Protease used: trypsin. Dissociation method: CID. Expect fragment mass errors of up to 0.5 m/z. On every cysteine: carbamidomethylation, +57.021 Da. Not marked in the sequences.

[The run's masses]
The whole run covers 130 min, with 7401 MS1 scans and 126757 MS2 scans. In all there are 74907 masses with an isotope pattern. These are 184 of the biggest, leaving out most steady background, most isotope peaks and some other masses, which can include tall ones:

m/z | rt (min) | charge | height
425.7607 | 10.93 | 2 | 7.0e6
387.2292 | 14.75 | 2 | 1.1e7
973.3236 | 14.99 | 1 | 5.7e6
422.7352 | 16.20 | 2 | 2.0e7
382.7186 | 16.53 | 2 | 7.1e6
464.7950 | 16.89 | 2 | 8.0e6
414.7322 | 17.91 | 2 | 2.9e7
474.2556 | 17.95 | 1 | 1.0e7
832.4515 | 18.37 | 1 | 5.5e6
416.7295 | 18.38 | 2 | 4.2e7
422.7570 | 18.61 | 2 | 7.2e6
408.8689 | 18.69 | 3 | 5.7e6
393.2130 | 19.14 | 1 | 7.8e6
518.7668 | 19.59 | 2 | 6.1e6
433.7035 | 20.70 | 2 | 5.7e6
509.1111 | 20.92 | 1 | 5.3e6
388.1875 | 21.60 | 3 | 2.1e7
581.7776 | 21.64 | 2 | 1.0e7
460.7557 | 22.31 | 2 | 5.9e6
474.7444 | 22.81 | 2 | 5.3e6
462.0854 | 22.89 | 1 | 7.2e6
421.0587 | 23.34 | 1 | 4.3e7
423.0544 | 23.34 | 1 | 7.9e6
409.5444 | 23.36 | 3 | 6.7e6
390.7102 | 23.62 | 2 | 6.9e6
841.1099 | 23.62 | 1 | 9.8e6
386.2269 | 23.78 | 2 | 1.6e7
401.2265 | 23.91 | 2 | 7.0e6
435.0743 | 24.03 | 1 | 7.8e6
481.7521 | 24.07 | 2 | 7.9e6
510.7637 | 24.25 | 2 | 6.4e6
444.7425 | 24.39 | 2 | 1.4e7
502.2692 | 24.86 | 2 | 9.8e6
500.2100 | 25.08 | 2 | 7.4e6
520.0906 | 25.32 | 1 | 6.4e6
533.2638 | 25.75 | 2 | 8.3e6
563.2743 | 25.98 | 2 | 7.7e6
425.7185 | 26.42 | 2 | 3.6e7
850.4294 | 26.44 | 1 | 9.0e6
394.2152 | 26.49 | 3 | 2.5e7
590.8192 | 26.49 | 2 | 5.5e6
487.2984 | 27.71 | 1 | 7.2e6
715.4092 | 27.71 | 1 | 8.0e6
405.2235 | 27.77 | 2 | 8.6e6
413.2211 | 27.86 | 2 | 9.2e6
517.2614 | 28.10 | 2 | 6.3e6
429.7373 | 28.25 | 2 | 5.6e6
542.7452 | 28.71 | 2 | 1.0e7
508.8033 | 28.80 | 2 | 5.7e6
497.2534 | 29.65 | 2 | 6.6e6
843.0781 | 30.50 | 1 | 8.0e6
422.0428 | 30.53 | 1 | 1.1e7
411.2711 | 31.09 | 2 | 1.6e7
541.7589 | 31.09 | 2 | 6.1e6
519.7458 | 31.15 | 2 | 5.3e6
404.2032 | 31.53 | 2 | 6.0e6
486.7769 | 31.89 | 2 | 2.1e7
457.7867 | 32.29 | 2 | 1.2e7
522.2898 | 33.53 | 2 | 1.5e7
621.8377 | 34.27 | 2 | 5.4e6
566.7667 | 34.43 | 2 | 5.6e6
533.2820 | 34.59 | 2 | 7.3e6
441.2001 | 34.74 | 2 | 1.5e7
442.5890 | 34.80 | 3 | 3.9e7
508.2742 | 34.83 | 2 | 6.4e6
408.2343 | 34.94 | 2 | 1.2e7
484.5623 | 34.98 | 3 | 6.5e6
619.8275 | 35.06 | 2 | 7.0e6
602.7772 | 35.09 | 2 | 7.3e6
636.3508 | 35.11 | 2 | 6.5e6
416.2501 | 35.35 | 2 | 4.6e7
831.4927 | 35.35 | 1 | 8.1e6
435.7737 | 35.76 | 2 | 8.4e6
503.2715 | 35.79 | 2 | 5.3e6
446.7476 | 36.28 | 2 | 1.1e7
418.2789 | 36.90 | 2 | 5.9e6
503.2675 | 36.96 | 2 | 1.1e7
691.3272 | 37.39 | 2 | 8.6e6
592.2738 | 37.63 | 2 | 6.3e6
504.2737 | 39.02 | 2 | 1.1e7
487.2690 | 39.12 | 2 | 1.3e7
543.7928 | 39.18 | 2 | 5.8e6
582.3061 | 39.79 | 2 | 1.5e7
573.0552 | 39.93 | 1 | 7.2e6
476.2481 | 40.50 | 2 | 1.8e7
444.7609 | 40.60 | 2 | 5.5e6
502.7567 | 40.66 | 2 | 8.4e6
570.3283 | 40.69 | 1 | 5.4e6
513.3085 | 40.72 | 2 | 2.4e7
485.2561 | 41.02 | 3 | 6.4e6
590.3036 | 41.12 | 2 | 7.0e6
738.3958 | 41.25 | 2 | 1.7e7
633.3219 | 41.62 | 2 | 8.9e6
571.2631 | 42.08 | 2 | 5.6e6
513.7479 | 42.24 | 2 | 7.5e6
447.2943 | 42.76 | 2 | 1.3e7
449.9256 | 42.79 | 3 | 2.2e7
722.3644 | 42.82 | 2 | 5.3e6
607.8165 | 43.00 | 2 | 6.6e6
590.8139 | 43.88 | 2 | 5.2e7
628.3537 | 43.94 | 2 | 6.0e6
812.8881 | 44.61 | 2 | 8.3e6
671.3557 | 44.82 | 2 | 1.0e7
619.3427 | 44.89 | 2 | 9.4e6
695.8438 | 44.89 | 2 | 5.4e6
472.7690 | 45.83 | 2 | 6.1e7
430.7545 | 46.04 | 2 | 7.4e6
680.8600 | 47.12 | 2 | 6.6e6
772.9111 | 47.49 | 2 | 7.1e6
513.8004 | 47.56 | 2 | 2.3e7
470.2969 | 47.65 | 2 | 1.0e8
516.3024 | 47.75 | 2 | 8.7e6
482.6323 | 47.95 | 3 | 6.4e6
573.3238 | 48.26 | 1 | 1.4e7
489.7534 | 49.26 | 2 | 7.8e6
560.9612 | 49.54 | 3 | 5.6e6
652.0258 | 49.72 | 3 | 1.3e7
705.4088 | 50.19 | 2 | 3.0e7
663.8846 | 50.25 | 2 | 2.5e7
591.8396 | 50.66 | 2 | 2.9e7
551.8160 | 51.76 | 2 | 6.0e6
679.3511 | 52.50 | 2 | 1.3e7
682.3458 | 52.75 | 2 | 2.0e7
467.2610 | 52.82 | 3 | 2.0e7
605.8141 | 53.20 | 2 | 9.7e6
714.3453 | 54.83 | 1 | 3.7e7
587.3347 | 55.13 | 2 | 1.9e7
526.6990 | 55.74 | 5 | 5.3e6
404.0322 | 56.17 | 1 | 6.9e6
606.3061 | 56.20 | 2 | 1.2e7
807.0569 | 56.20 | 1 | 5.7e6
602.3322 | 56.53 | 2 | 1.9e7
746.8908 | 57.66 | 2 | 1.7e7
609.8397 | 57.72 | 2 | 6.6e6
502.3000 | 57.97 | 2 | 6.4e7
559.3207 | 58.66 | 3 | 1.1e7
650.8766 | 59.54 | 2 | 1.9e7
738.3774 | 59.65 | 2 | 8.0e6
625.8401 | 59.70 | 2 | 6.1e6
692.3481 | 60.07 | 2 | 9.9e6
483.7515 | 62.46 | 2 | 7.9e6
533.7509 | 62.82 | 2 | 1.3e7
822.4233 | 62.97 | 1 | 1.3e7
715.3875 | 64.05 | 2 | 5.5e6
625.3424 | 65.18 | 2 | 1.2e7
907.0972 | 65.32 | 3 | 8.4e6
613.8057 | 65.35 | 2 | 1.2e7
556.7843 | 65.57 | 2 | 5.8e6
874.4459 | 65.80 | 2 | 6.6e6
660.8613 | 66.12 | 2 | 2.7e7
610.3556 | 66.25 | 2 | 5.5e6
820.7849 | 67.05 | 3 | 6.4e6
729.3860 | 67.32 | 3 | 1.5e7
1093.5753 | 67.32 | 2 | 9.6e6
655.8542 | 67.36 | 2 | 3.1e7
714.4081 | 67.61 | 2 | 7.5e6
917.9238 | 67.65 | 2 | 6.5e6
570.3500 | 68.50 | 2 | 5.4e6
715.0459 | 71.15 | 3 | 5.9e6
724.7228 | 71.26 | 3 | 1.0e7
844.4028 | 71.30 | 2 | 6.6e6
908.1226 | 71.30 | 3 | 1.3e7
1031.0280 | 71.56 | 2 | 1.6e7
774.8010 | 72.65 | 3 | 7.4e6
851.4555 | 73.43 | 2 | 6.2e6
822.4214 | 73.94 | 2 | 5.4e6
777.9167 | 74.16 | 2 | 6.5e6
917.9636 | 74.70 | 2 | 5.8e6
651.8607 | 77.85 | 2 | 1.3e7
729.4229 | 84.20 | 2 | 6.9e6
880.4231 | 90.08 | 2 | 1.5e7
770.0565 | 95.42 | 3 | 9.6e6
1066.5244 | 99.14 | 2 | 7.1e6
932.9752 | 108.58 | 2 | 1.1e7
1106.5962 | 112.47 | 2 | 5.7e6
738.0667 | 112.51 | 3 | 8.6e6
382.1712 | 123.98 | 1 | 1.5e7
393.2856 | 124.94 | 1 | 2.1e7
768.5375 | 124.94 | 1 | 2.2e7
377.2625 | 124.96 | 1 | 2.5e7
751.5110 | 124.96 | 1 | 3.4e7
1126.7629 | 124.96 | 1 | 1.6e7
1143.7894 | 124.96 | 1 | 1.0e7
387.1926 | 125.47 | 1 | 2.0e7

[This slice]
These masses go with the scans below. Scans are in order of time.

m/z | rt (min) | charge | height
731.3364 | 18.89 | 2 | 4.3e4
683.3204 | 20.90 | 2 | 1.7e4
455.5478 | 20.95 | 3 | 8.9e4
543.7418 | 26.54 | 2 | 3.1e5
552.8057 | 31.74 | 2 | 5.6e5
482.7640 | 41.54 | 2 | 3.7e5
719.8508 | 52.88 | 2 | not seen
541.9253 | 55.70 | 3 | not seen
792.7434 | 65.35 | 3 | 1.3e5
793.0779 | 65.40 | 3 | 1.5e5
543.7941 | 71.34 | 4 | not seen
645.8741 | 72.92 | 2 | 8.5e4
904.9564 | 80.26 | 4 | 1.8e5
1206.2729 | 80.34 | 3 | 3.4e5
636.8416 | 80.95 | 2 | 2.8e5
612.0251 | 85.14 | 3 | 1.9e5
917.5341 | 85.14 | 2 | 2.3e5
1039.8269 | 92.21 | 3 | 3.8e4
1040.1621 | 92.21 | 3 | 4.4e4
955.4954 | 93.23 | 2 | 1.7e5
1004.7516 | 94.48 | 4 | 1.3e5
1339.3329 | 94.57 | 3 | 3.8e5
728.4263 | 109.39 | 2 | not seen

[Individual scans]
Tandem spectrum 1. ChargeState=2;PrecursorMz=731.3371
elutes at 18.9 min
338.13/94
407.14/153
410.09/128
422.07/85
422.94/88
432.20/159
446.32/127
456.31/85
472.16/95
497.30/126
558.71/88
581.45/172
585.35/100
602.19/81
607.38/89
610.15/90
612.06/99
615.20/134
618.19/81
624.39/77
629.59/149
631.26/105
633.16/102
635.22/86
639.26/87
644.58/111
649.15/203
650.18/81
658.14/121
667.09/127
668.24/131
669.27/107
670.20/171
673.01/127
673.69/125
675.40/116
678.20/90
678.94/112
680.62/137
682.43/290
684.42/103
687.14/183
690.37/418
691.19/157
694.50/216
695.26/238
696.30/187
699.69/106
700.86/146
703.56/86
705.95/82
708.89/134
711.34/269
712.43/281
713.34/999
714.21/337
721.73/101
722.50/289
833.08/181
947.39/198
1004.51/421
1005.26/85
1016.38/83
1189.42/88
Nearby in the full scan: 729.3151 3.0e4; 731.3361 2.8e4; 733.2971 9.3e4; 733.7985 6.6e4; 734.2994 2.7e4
Assigned peaks:
y4: 446.32
y6: 618.19
y7: 675.40
y11: 947.39
y12: 1004.51
y15: 1189.42
b15: 1016.38
b8-H2O: 497.30
precursor-H2O++: 722.50
Candidate: AGGSGGAGGGTGGGDSLAR
Probability: 0.99

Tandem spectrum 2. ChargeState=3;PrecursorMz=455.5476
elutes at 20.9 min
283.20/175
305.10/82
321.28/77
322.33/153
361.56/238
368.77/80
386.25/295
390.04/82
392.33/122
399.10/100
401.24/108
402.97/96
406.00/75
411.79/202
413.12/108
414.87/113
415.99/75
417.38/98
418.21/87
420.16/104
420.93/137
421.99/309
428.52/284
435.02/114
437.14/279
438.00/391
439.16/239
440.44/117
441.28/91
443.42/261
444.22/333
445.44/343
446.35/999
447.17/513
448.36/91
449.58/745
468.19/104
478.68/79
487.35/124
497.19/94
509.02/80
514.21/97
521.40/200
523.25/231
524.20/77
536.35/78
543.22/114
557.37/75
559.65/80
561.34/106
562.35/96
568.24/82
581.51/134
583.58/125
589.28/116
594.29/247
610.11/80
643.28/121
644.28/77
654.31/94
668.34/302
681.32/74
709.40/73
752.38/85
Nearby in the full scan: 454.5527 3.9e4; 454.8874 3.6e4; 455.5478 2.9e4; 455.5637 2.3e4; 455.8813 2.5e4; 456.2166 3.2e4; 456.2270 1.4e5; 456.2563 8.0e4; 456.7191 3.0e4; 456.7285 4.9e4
Assigned peaks:
y3: 392.33
y4: 523.25
y5: 594.29
y10++: 583.58
b4: 443.42
b5: 514.21
b6: 643.28
b6++: 322.33
b7++: 386.25
b8++: 421.99
b9++: 487.35
b11++ or y11-H2O++: 610.11
precursor-H2O+++: 449.58
y4 iso1: 524.20
Candidate: KAQDAEQAMMNK
Probability: 0.99

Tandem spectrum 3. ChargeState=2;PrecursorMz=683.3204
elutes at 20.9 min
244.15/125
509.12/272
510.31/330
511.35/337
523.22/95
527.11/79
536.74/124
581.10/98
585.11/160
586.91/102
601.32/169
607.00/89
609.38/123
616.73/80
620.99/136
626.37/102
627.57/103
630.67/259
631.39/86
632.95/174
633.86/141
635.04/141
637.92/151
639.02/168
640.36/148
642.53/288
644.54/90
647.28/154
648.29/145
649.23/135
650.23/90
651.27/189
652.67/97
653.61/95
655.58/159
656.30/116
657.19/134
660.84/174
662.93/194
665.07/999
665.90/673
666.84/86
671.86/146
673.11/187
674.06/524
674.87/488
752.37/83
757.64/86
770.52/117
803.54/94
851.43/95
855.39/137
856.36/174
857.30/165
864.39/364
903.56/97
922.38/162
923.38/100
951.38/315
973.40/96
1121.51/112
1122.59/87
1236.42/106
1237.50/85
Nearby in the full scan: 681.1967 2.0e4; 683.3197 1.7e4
Assigned peaks:
y4: 523.22
y7: 851.43
y8: 922.38
y11: 1236.42
b9: 973.40
y2-NH3: 244.15
y9-H2O++: 510.31
b6-NH3: 626.37
precursor-H2O++: 674.06
y8 iso1: 923.38
y11 iso1: 1237.50
Candidate: KAQDAEQAMMNK with an M+1 precursor
Probability: 0.70

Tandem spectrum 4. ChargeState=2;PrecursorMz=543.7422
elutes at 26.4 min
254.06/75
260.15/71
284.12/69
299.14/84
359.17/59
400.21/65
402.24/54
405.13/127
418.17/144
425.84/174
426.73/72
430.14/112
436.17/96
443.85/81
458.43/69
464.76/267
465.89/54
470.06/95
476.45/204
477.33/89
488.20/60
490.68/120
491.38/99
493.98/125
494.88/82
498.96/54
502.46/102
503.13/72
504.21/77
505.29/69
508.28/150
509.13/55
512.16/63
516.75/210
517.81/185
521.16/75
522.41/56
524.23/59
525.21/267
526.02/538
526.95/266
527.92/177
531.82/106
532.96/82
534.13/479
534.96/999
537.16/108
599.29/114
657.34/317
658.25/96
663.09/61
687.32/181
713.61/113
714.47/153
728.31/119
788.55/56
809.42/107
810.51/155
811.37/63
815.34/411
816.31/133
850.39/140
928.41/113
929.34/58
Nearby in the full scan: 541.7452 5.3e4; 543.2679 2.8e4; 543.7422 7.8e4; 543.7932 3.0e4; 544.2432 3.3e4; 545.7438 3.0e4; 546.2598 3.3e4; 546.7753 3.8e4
Assigned peaks:
y3: 436.17
y4: 599.29
y5: 728.31
y6: 815.34
y7: 928.41
y7++: 464.76
y8++: 508.28
b4: 359.17
b5: 488.20
y3-H2O: 418.17
b3-H2O: 254.06
precursor-H2O++: 534.96
y6 iso1: 816.31
y7 iso1: 929.34
Candidate: ASLSEYCEK
Probability: 0.99

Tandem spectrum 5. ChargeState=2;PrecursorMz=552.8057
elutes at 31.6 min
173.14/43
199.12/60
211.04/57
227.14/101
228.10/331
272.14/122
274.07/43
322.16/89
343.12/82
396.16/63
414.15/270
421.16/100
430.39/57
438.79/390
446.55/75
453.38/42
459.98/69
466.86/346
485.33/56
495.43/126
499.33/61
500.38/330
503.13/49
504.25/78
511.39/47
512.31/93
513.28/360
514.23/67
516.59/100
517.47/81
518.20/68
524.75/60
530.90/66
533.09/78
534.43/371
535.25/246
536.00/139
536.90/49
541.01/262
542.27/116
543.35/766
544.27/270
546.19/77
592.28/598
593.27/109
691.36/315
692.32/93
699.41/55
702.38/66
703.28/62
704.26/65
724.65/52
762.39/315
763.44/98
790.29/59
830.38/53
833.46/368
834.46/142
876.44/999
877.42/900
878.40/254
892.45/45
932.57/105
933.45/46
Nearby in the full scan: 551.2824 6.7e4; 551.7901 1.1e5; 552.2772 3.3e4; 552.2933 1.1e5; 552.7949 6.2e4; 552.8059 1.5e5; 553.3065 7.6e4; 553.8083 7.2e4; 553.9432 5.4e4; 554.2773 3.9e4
Assigned peaks:
y6: 592.28
y7: 691.36
y8: 762.39
y9: 833.46
y10: 932.57
y10++: 466.86
b2: 173.14
b3: 272.14
b4: 343.12
b5: 414.15
b6: 513.28
b9: 830.38
b5-H2O: 396.16
a6: 485.33
y5 or b6-H2O: 495.43
b6 iso1: 514.23
y6 iso1: 593.27
y7 iso1: 692.32
y8 iso1: 763.44
y9 iso1: 834.46
y10 iso1: 933.45
Candidate: TAVAAVPYGGAK
Probability: 0.99

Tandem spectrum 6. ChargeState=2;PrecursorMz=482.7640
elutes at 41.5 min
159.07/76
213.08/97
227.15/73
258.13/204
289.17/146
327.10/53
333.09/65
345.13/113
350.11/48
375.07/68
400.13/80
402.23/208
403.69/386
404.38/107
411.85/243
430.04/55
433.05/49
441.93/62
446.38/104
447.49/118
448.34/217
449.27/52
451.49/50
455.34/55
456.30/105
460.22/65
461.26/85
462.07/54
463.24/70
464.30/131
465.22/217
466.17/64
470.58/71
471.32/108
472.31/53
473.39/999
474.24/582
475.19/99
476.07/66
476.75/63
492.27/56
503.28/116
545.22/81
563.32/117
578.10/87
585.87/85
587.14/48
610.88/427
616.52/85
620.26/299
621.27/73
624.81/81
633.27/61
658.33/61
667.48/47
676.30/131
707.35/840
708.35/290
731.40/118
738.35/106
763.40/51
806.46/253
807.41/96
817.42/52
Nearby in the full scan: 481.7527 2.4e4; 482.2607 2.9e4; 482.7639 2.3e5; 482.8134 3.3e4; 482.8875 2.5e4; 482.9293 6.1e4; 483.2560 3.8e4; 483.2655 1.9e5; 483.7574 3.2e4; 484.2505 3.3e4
Assigned peaks:
y2: 289.17
y3: 402.23
y4: 473.39
y5: 620.26
y6: 707.35
y7: 806.46
y7++: 403.69
b2: 159.07
b3: 258.13
b4: 345.13
b5: 492.27
b6: 563.32
b7: 676.30
b4-H2O: 327.10
b6-H2O: 545.22
b7-H2O: 658.33
y5 iso1: 621.27
y6 iso1: 708.35
y7 iso1: 807.41
Candidate: SAVSFALNR
Probability: 0.99

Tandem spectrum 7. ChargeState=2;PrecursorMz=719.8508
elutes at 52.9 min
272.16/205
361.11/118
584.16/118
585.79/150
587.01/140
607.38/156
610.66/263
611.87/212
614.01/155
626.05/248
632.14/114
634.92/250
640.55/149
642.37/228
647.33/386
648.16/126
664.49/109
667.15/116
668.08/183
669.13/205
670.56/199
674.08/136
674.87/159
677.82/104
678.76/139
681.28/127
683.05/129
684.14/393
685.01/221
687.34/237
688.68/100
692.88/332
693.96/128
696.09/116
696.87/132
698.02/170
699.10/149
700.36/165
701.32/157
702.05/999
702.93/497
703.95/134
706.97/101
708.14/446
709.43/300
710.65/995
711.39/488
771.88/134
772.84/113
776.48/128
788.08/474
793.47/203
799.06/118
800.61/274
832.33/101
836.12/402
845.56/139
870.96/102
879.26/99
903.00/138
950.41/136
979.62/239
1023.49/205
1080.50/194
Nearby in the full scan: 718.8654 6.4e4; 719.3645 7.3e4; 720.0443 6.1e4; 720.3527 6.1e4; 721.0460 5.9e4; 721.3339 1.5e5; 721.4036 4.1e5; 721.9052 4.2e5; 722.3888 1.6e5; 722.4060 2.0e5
Assigned peaks:
y2: 361.11
y4: 607.38
y6: 793.47
y8: 1023.49
y9: 1080.50
y11++: 634.92
y12++: 670.56
b9: 832.33
b10: 979.62
precursor-H2O++: 710.65
Candidate: VASTGTEADFVWR
Probability: 0.85

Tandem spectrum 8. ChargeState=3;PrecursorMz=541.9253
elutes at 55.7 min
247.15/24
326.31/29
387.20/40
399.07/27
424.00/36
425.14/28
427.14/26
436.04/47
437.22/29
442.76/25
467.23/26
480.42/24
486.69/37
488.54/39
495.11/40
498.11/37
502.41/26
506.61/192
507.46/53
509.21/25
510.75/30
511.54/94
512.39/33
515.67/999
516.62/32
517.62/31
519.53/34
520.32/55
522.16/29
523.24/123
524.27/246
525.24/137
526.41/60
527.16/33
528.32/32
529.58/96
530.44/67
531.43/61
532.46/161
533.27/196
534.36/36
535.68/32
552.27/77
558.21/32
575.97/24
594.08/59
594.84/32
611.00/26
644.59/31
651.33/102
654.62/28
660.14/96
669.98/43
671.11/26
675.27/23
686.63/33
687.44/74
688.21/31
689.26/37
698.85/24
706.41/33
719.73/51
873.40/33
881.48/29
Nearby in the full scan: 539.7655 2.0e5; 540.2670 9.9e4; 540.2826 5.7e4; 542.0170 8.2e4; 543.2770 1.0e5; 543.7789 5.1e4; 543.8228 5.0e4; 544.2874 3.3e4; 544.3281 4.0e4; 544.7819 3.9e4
Assigned peaks:
y5: 523.24
y6: 651.33
y10++: 533.27
b6: 558.21
b9: 873.40
y10-H2O++: 524.27
Candidate: AGGVCIADEVQSGFGR with an M+1 precursor
Probability: 0.99

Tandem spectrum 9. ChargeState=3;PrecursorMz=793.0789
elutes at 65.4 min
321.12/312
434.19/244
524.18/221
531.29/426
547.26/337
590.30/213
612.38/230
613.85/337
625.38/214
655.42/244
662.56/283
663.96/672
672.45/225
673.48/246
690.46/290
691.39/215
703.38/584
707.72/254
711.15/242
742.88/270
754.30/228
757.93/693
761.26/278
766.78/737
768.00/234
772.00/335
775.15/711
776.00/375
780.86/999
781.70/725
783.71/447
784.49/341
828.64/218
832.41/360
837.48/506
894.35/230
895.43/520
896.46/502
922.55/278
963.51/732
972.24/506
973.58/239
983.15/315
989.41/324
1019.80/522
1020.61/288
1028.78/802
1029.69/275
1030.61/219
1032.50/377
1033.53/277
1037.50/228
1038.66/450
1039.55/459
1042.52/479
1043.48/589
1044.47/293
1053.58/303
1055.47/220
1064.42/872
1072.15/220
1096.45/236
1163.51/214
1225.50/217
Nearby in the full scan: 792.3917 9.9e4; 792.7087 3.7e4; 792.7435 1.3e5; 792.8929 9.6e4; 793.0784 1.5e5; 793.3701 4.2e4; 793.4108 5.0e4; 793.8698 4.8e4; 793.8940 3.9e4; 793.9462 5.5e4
Assigned peaks:
y3: 321.12
y4: 434.19
y7: 703.38
y10: 1032.50
y13++: 662.56
y19+++: 655.42
b10: 1053.58
b16++: 837.48
b18++: 922.55
b19++: 972.24
b20++: 1028.78
b21++: 1072.15
y19-H2O++: 973.58
b16-H2O++: 828.64
y11++ or b12-H2O++: 590.30
y10 iso1: 1033.53
Candidate: DAIIFTHSPAGSFNNTGLVISSK with an M+1 precursor
Probability: 0.90

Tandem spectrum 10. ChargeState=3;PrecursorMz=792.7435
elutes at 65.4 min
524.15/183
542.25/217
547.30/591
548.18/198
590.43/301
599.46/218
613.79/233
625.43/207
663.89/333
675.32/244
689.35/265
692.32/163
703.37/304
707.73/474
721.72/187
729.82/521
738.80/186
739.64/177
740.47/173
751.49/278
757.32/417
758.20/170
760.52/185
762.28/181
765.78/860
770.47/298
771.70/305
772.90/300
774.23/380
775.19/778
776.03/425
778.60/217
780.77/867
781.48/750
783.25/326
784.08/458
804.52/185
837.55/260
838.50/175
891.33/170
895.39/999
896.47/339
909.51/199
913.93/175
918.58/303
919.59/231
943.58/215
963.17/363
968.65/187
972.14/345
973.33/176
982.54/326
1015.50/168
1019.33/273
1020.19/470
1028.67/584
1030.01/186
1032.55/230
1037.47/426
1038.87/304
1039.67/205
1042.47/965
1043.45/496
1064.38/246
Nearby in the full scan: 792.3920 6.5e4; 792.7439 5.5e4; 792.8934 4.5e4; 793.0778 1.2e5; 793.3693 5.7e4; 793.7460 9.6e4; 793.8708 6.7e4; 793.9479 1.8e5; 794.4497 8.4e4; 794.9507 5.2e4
Assigned peaks:
y7: 703.37
y8: 804.52
y9: 918.58
y10: 1032.55
y11++: 590.43
b12++: 599.46
b14++: 729.82
b16++: 837.55
b19++: 972.14
b20++: 1028.67
y10-NH3: 1015.50
b5-H2O: 542.25
b9 or y19++: 982.54
Candidate: DAIIFTHSPAGSFNNTGLVISSK
Probability: 0.90

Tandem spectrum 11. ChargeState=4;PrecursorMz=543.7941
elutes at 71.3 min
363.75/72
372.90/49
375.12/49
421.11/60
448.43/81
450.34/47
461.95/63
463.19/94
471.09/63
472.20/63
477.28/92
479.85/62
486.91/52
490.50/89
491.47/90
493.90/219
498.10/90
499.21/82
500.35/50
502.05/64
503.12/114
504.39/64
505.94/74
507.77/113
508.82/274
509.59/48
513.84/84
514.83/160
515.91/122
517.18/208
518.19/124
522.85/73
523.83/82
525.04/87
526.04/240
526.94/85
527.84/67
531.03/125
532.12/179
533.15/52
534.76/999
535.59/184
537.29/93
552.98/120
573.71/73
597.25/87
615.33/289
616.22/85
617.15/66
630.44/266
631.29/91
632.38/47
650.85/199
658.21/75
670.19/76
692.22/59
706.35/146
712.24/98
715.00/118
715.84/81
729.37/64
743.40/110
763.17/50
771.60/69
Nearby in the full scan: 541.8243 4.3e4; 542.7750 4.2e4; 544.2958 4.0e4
Assigned peaks:
y5: 517.18
y6: 630.44
y7: 743.40
y12++: 650.85
y13++: 715.00
b5-H2O: 498.10
b6-H2O: 597.25
b6 or y11++: 615.33
y6 iso1: 631.29
Candidate: EAPAFVEQATEQQILVTGIK
Probability: 0.90

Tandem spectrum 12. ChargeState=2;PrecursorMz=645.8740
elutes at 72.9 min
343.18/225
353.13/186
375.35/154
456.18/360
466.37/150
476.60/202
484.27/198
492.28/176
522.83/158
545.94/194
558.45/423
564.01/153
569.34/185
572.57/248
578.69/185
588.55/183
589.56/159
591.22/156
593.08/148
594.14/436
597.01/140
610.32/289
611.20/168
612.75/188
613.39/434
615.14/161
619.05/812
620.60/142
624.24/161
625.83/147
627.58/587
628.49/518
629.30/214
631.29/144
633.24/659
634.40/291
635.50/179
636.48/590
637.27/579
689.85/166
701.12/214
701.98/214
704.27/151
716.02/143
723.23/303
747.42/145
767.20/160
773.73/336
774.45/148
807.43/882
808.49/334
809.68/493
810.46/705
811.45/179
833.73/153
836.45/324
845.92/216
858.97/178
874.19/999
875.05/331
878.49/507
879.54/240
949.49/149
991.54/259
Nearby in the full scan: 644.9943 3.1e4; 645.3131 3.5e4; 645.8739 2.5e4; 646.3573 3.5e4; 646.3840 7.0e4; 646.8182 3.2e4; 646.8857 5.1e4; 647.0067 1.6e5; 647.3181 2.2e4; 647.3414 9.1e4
Assigned peaks:
y3: 375.35
y7: 807.43
y8: 878.49
y9: 991.54
y10++: 545.94
b5: 484.27
b5-H2O: 466.37
y7 iso1: 808.49
y8 iso1: 879.54
Candidate: LSVLAGDFLLSR
Probability: 0.99

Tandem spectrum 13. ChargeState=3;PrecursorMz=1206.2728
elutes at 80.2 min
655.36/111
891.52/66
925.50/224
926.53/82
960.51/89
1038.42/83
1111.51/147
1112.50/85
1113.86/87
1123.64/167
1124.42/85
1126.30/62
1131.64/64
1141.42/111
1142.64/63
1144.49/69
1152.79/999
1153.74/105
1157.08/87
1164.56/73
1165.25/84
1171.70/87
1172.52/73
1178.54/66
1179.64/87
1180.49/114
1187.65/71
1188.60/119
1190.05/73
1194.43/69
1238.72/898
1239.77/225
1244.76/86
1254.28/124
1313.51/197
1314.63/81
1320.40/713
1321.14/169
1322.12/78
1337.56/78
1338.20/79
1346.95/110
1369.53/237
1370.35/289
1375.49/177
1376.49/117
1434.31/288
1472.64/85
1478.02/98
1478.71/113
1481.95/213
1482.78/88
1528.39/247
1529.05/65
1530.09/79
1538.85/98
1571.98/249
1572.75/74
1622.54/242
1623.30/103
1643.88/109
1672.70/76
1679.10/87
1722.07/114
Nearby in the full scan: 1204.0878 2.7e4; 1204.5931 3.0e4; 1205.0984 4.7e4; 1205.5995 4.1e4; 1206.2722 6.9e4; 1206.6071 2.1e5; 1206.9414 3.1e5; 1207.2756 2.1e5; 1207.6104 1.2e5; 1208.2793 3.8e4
Assigned peaks:
y6: 655.36
y9: 925.50
y10: 1111.51
y20++: 1152.79
y22++: 1238.72
y23++: 1320.40
y24++: 1369.53
y25++: 1434.31
y26++: 1478.02
y27++: 1528.39
y28++: 1571.98
y29++: 1622.54
y30++: 1679.10
b10: 1141.42
b12: 1313.51
b23++: 1346.95
b26++: 1481.95
b27++: 1538.85
b29++: 1643.88
b30++: 1672.70
b31++: 1722.07
b9-H2O: 960.51
b11-H2O: 1180.49
b22-H2O++: 1244.76
b23-H2O++: 1337.56
b26-H2O++: 1472.64
y12 or b24++: 1375.49
y9 iso1: 926.53
y10 iso1: 1112.50
b12 iso1: 1314.63
Candidate: FLLTSTSEVYGDPLQHPQVETYWGNVNPIGVR
Probability: 0.99

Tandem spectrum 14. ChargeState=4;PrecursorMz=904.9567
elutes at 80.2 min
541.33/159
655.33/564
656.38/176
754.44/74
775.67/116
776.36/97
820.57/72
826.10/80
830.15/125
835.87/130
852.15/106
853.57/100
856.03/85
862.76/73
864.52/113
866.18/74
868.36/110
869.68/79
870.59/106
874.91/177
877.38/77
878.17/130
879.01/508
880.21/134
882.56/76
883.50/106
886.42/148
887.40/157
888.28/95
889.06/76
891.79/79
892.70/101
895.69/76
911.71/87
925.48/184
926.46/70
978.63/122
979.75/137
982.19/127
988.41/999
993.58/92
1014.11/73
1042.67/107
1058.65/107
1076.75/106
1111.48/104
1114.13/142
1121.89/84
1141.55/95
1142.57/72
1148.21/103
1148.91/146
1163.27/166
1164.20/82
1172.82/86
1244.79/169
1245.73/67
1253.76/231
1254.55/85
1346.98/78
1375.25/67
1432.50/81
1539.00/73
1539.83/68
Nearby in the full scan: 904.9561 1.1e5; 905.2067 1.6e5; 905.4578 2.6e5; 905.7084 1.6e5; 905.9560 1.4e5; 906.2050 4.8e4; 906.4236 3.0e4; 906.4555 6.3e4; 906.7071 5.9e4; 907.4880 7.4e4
The same neutral mass as scan 13, at another charge and at about the same time. Recurring here: scan 13's b10, b23++, b27++, y6, y9 and y10.
Assigned peaks:
y5: 541.33
y6: 655.33
y7: 754.44
y8: 868.36
y9: 925.48
y10: 1111.48
b9: 978.63
b10: 1141.55
b20++: 1121.89
b22++: 1253.76
b23++: 1346.98
b24++: 1375.25
b25++: 1432.50
b27++: 1539.00
b21-H2O++: 1163.27
b22-H2O++: 1244.79
y6 iso1: 656.38
y9 iso1: 926.46
b10 iso1: 1142.57
Candidate: FLLTSTSEVYGDPLQHPQVETYWGNVNPIGVR
Probability: 0.90

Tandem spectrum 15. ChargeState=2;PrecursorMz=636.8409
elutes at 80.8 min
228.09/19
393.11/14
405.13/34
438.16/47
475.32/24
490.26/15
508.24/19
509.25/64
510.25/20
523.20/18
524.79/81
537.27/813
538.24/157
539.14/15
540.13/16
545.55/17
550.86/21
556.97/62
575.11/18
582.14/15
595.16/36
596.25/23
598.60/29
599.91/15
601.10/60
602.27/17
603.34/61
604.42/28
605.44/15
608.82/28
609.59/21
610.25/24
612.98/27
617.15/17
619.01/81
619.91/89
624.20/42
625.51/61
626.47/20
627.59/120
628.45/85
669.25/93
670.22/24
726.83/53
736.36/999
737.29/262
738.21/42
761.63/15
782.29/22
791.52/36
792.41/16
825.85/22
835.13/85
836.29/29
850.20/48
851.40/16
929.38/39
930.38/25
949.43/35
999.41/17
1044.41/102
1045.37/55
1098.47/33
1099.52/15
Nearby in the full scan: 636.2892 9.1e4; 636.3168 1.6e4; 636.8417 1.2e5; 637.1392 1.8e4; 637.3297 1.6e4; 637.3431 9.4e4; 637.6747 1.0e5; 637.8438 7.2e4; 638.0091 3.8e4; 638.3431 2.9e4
Assigned peaks:
y3: 405.13
y6: 736.36
y7: 835.13
y8: 949.43
y8++: 475.32
y9++: 524.79
b4: 438.16
b5: 537.27
b10: 1098.47
a5: 509.25
precursor-H2O++: 627.59
b5 iso1: 538.24
y6 iso1: 737.29
y7 iso1: 836.29
b10 iso1: 1099.52
Candidate: (pyro)-QIVNVPSFMVR
Probability: 0.99

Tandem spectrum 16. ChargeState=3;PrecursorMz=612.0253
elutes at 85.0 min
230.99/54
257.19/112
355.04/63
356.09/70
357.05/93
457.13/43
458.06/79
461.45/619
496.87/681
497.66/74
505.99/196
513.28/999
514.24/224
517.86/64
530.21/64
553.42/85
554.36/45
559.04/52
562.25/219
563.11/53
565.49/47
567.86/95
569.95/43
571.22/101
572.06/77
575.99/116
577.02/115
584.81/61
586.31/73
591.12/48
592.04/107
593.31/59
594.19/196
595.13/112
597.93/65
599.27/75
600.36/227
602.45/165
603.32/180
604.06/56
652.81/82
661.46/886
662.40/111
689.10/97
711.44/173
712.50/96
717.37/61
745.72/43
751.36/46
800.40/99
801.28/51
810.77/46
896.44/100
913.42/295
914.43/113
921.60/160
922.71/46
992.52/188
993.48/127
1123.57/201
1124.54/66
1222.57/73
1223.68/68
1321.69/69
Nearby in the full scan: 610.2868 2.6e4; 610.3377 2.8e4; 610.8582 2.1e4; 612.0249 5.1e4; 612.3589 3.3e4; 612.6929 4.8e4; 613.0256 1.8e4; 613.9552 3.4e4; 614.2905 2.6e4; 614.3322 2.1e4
Assigned peaks:
y4: 513.28
y4++: 257.19
y6: 711.44
y6++: 356.09
y8: 921.60
y8++: 461.45
y9++: 517.86
y12++: 689.10
y13++: 745.72
b4: 458.06
b5: 571.22
b7: 800.40
b8: 913.42
b8++: 457.13
b9++: 505.99
b10: 1123.57
b10++: 562.25
b11: 1222.57
b12: 1321.69
b12++: 661.46
b8-NH3: 896.44
b9-H2O: 992.52
b9-H2O++: 496.87
b10-H2O++ or b5-H2O: 553.42
b11-H2O++ or b11-NH3++: 603.32
b12-H2O++ or b12-NH3++: 652.81
y4 iso1: 514.24
y6 iso1: 712.50
b7 iso1: 801.28
b8 iso1: 914.43
y8 iso1: 922.71
b9-H2O iso1: 993.48
b10 iso1: 1124.54
b11 iso1: 1223.68
Candidate: VNMILDNLPLVVPIQR
Probability: 0.99

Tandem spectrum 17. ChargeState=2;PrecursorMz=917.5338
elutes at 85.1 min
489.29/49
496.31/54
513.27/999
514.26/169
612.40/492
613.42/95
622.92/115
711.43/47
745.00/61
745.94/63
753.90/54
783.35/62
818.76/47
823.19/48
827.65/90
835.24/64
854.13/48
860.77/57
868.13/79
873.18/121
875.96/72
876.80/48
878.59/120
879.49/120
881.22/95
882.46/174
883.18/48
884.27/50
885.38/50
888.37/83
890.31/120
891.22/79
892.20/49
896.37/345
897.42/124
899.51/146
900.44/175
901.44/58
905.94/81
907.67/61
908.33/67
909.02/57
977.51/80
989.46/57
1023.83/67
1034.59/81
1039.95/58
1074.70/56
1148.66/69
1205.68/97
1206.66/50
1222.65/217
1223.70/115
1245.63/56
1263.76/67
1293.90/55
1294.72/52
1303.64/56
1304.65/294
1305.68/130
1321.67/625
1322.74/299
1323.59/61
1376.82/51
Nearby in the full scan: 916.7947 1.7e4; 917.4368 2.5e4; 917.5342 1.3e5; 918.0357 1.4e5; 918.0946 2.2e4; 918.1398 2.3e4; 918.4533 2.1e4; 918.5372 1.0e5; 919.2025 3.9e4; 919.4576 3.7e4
The same neutral mass as scan 16, in a different charge state and at about the same time. The peaks in common include that scan's b11, b12, y4 and y6.
Assigned peaks:
y4: 513.27
y5: 612.40
y6: 711.43
y9: 1034.59
y10: 1148.66
y11: 1263.76
y12: 1376.82
y15++: 868.13
b11: 1222.65
b12: 1321.67
y4-NH3: 496.31
y11-H2O: 1245.63
b7-NH3: 783.35
b8-NH3: 896.37
b11-NH3: 1205.68
b12-H2O: 1303.64
b12-NH3: 1304.65
y4 iso1: 514.26
y5 iso1: 613.42
b8-NH3 iso1: 897.42
b11-NH3 iso1: 1206.66
b11 iso1: 1223.70
b12-NH3 iso1: 1305.68
b12 iso1: 1322.74
Candidate: VNMILDNLPLVVPIQR
Probability: 0.99

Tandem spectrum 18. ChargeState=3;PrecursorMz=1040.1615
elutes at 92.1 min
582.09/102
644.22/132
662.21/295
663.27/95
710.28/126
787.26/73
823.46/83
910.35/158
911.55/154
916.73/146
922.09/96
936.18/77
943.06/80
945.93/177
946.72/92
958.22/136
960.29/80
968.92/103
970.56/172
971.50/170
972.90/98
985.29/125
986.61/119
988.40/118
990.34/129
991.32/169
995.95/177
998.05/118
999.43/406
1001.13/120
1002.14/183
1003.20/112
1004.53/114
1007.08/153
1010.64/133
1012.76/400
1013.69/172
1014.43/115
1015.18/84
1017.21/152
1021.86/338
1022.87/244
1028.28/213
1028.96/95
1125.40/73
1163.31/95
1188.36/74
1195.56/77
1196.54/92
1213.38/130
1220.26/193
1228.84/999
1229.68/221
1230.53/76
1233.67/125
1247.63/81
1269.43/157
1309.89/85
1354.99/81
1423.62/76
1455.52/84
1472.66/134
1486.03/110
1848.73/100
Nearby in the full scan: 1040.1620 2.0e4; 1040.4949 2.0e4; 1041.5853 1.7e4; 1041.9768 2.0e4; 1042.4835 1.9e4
Assigned peaks:
y4: 582.09
y5: 710.28
y6: 823.46
y7: 910.35
y11: 1269.43
y23++: 1228.84
b6: 662.21
b10: 1012.76
b11: 1125.40
b12: 1196.54
b18: 1848.73
b20++: 1010.64
b6-H2O: 644.22
y27++ or b28++: 1472.66
b6 iso1: 663.27
b10 iso1: 1013.69
Candidate: SSVCDIPPVGLAMSSTFVGNSTSIQEMFR with an M+1 precursor
Probability: 0.90

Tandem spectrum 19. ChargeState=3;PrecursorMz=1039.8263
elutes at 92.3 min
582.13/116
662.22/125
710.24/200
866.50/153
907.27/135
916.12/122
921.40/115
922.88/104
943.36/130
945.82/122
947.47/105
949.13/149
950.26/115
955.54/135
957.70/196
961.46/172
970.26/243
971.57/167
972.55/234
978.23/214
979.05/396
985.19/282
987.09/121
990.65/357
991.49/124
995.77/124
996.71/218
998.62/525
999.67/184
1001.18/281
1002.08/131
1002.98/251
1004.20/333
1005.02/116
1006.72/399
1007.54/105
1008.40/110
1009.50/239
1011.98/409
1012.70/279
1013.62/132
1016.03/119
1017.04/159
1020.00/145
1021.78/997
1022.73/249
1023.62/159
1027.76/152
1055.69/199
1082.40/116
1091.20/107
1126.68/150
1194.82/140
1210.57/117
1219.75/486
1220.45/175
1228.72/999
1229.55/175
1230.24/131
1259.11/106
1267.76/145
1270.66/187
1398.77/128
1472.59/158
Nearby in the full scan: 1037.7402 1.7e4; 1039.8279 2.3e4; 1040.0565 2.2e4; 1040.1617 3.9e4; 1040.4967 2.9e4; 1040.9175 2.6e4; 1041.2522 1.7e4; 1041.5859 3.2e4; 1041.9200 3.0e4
Assigned peaks:
y4: 582.13
y5: 710.24
y17++: 961.46
y20++: 1082.40
y23++: 1228.72
b6: 662.22
b9: 955.54
b10: 1012.70
b27++: 1398.77
y23-H2O++: 1219.75
b18-H2O++: 916.12
y27++ or b28++: 1472.59
b10 iso1: 1013.62
Candidate: SSVCDIPPVGLAMSSTFVGNSTSIQEMFR
Probability: 0.90

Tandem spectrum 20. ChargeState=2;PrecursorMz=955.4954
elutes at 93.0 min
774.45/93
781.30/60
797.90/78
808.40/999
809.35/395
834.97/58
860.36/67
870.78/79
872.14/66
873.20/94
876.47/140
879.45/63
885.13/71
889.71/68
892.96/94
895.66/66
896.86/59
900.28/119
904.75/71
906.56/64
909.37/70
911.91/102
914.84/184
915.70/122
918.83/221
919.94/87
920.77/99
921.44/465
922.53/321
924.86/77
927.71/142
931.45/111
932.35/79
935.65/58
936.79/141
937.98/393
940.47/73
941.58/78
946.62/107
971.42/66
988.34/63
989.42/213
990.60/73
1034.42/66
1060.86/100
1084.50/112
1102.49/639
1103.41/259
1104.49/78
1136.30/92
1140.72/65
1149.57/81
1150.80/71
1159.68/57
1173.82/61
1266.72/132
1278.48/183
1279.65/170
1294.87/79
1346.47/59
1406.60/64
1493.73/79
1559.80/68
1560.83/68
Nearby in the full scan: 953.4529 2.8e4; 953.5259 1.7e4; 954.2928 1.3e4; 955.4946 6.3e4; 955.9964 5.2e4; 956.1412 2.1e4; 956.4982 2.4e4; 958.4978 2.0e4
Assigned peaks:
y7: 808.40
y8: 921.44
y10: 1149.57
y11: 1278.48
y12: 1406.60
b7: 876.47
b8: 989.42
b9: 1102.49
b12: 1493.73
b8-H2O: 971.42
b9-H2O: 1084.50
precursor-H2O++: 946.62
y7 iso1: 809.35
y8 iso1: 922.53
b8 iso1: 990.60
b9 iso1: 1103.41
y11 iso1: 1279.65
Candidate: GIFWQEDIIPFFQAAK
Probability: 0.99

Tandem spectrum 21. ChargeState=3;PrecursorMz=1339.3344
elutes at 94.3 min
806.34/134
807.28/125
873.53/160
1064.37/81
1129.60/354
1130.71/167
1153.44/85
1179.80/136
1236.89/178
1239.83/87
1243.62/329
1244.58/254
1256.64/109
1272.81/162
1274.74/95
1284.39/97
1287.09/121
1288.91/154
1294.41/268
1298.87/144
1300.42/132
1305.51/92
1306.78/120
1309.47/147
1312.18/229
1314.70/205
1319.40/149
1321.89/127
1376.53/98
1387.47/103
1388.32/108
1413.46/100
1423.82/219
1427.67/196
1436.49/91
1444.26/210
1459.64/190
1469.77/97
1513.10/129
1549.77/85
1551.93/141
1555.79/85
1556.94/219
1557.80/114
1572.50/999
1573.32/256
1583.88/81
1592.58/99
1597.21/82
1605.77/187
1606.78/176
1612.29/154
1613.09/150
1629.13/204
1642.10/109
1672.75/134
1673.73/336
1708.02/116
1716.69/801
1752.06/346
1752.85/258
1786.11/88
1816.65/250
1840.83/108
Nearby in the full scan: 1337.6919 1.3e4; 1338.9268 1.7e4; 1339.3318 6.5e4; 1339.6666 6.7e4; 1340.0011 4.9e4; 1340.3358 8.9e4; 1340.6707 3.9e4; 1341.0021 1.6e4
Assigned peaks:
y8: 806.34
y11: 1129.60
y12: 1243.62
y13: 1314.70
y14: 1427.67
y16: 1555.79
y24++: 1179.80
y28++: 1423.82
y31++: 1572.50
y33++: 1672.75
y34++: 1716.69
y35++: 1752.06
y36++: 1816.65
b28++: 1387.47
b29++: 1444.26
b32++: 1605.77
b12-NH3: 1153.44
y11 iso1: 1130.71
y12 iso1: 1244.58
Candidate: AELAEASSNPEAFLLDALHSSGYSGALANPLIASEASVSR
Probability: 0.90

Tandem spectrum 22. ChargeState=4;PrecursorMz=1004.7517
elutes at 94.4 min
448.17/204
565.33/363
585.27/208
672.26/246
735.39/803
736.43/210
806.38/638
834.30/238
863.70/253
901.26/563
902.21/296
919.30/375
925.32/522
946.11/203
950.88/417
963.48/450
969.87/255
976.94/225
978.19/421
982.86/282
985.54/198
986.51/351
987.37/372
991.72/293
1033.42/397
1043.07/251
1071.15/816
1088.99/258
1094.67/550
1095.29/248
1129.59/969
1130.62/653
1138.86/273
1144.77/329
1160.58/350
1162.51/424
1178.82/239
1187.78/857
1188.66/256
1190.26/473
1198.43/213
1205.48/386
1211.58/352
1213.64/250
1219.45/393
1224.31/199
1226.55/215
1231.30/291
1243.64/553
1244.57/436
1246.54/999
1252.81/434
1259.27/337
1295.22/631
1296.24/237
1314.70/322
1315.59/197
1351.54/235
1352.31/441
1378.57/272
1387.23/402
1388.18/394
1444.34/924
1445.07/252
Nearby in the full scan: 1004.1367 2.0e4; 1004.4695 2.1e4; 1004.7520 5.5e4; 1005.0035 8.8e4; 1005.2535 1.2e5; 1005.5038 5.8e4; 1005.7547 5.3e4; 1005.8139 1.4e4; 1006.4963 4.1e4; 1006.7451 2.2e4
Same neutral mass as scan 21, in a different charge state and at about the same time. Recurring here: scan 21's b28++, b29++, y8, y11, y12 and y13.
Assigned peaks:
y4: 448.17
y7: 735.39
y8: 806.38
y9: 919.30
y11: 1129.59
y12: 1243.64
y13: 1314.70
y36+++: 1211.58
b6: 585.27
b7: 672.26
b23++: 1187.78
b24++: 1231.30
b26++: 1295.22
b27++: 1351.54
b28++: 1387.23
b29++: 1444.34
y12-NH3: 1226.55
y7 iso1: 736.43
y11 iso1: 1130.62
y12 iso1: 1244.57
y13 iso1: 1315.59
Candidate: AELAEASSNPEAFLLDALHSSGYSGALANPLIASEASVSR
Probability: 0.90

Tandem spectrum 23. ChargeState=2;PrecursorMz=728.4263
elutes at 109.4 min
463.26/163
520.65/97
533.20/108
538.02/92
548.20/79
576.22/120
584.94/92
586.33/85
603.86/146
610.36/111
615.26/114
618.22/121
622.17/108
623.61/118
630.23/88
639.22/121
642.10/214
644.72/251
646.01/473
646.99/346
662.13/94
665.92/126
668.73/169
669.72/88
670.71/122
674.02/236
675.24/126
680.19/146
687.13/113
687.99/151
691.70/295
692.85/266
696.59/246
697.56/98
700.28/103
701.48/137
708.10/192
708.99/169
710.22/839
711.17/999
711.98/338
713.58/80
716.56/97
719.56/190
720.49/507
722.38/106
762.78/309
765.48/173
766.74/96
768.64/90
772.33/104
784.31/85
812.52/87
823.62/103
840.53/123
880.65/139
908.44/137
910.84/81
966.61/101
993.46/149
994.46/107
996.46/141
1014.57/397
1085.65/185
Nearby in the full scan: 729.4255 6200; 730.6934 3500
Assigned peaks:
y4: 463.26
y5: 576.22
y9: 1014.57
y10: 1085.65
b8: 765.48
precursor-H2O++: 719.56
Candidate: SALVAPLLDLPLSF
Probability: 0.60

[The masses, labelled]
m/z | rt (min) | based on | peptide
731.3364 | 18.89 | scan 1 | AGGSGGAGGGTGGGDSLAR
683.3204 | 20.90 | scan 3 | KAQDAEQAMMNK with an M+1 precursor (uncertain)
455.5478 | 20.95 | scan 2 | KAQDAEQAMMNK
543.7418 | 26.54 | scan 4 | ASLSEYCEK
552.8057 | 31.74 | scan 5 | TAVAAVPYGGAK
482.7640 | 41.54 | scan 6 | SAVSFALNR
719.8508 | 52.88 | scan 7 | VASTGTEADFVWR
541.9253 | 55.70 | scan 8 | AGGVCIADEVQSGFGR with an M+1 precursor
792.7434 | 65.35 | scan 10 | DAIIFTHSPAGSFNNTGLVISSK
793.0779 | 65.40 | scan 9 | DAIIFTHSPAGSFNNTGLVISSK with an M+1 precursor
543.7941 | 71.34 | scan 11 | EAPAFVEQATEQQILVTGIK
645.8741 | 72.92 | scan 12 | LSVLAGDFLLSR
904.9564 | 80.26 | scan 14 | FLLTSTSEVYGDPLQHPQVETYWGNVNPIGVR
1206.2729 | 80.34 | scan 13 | FLLTSTSEVYGDPLQHPQVETYWGNVNPIGVR
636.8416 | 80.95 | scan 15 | (pyro)-QIVNVPSFMVR
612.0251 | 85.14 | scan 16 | VNMILDNLPLVVPIQR
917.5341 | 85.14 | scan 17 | VNMILDNLPLVVPIQR
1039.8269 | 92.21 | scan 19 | SSVCDIPPVGLAMSSTFVGNSTSIQEMFR
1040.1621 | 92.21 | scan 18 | SSVCDIPPVGLAMSSTFVGNSTSIQEMFR with an M+1 precursor
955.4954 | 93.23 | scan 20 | GIFWQEDIIPFFQAAK
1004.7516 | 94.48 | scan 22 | AELAEASSNPEAFLLDALHSSGYSGALANPLIASEASVSR
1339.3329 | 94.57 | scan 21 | AELAEASSNPEAFLLDALHSSGYSGALANPLIASEASVSR
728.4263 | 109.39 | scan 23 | SALVAPLLDLPLSF (uncertain)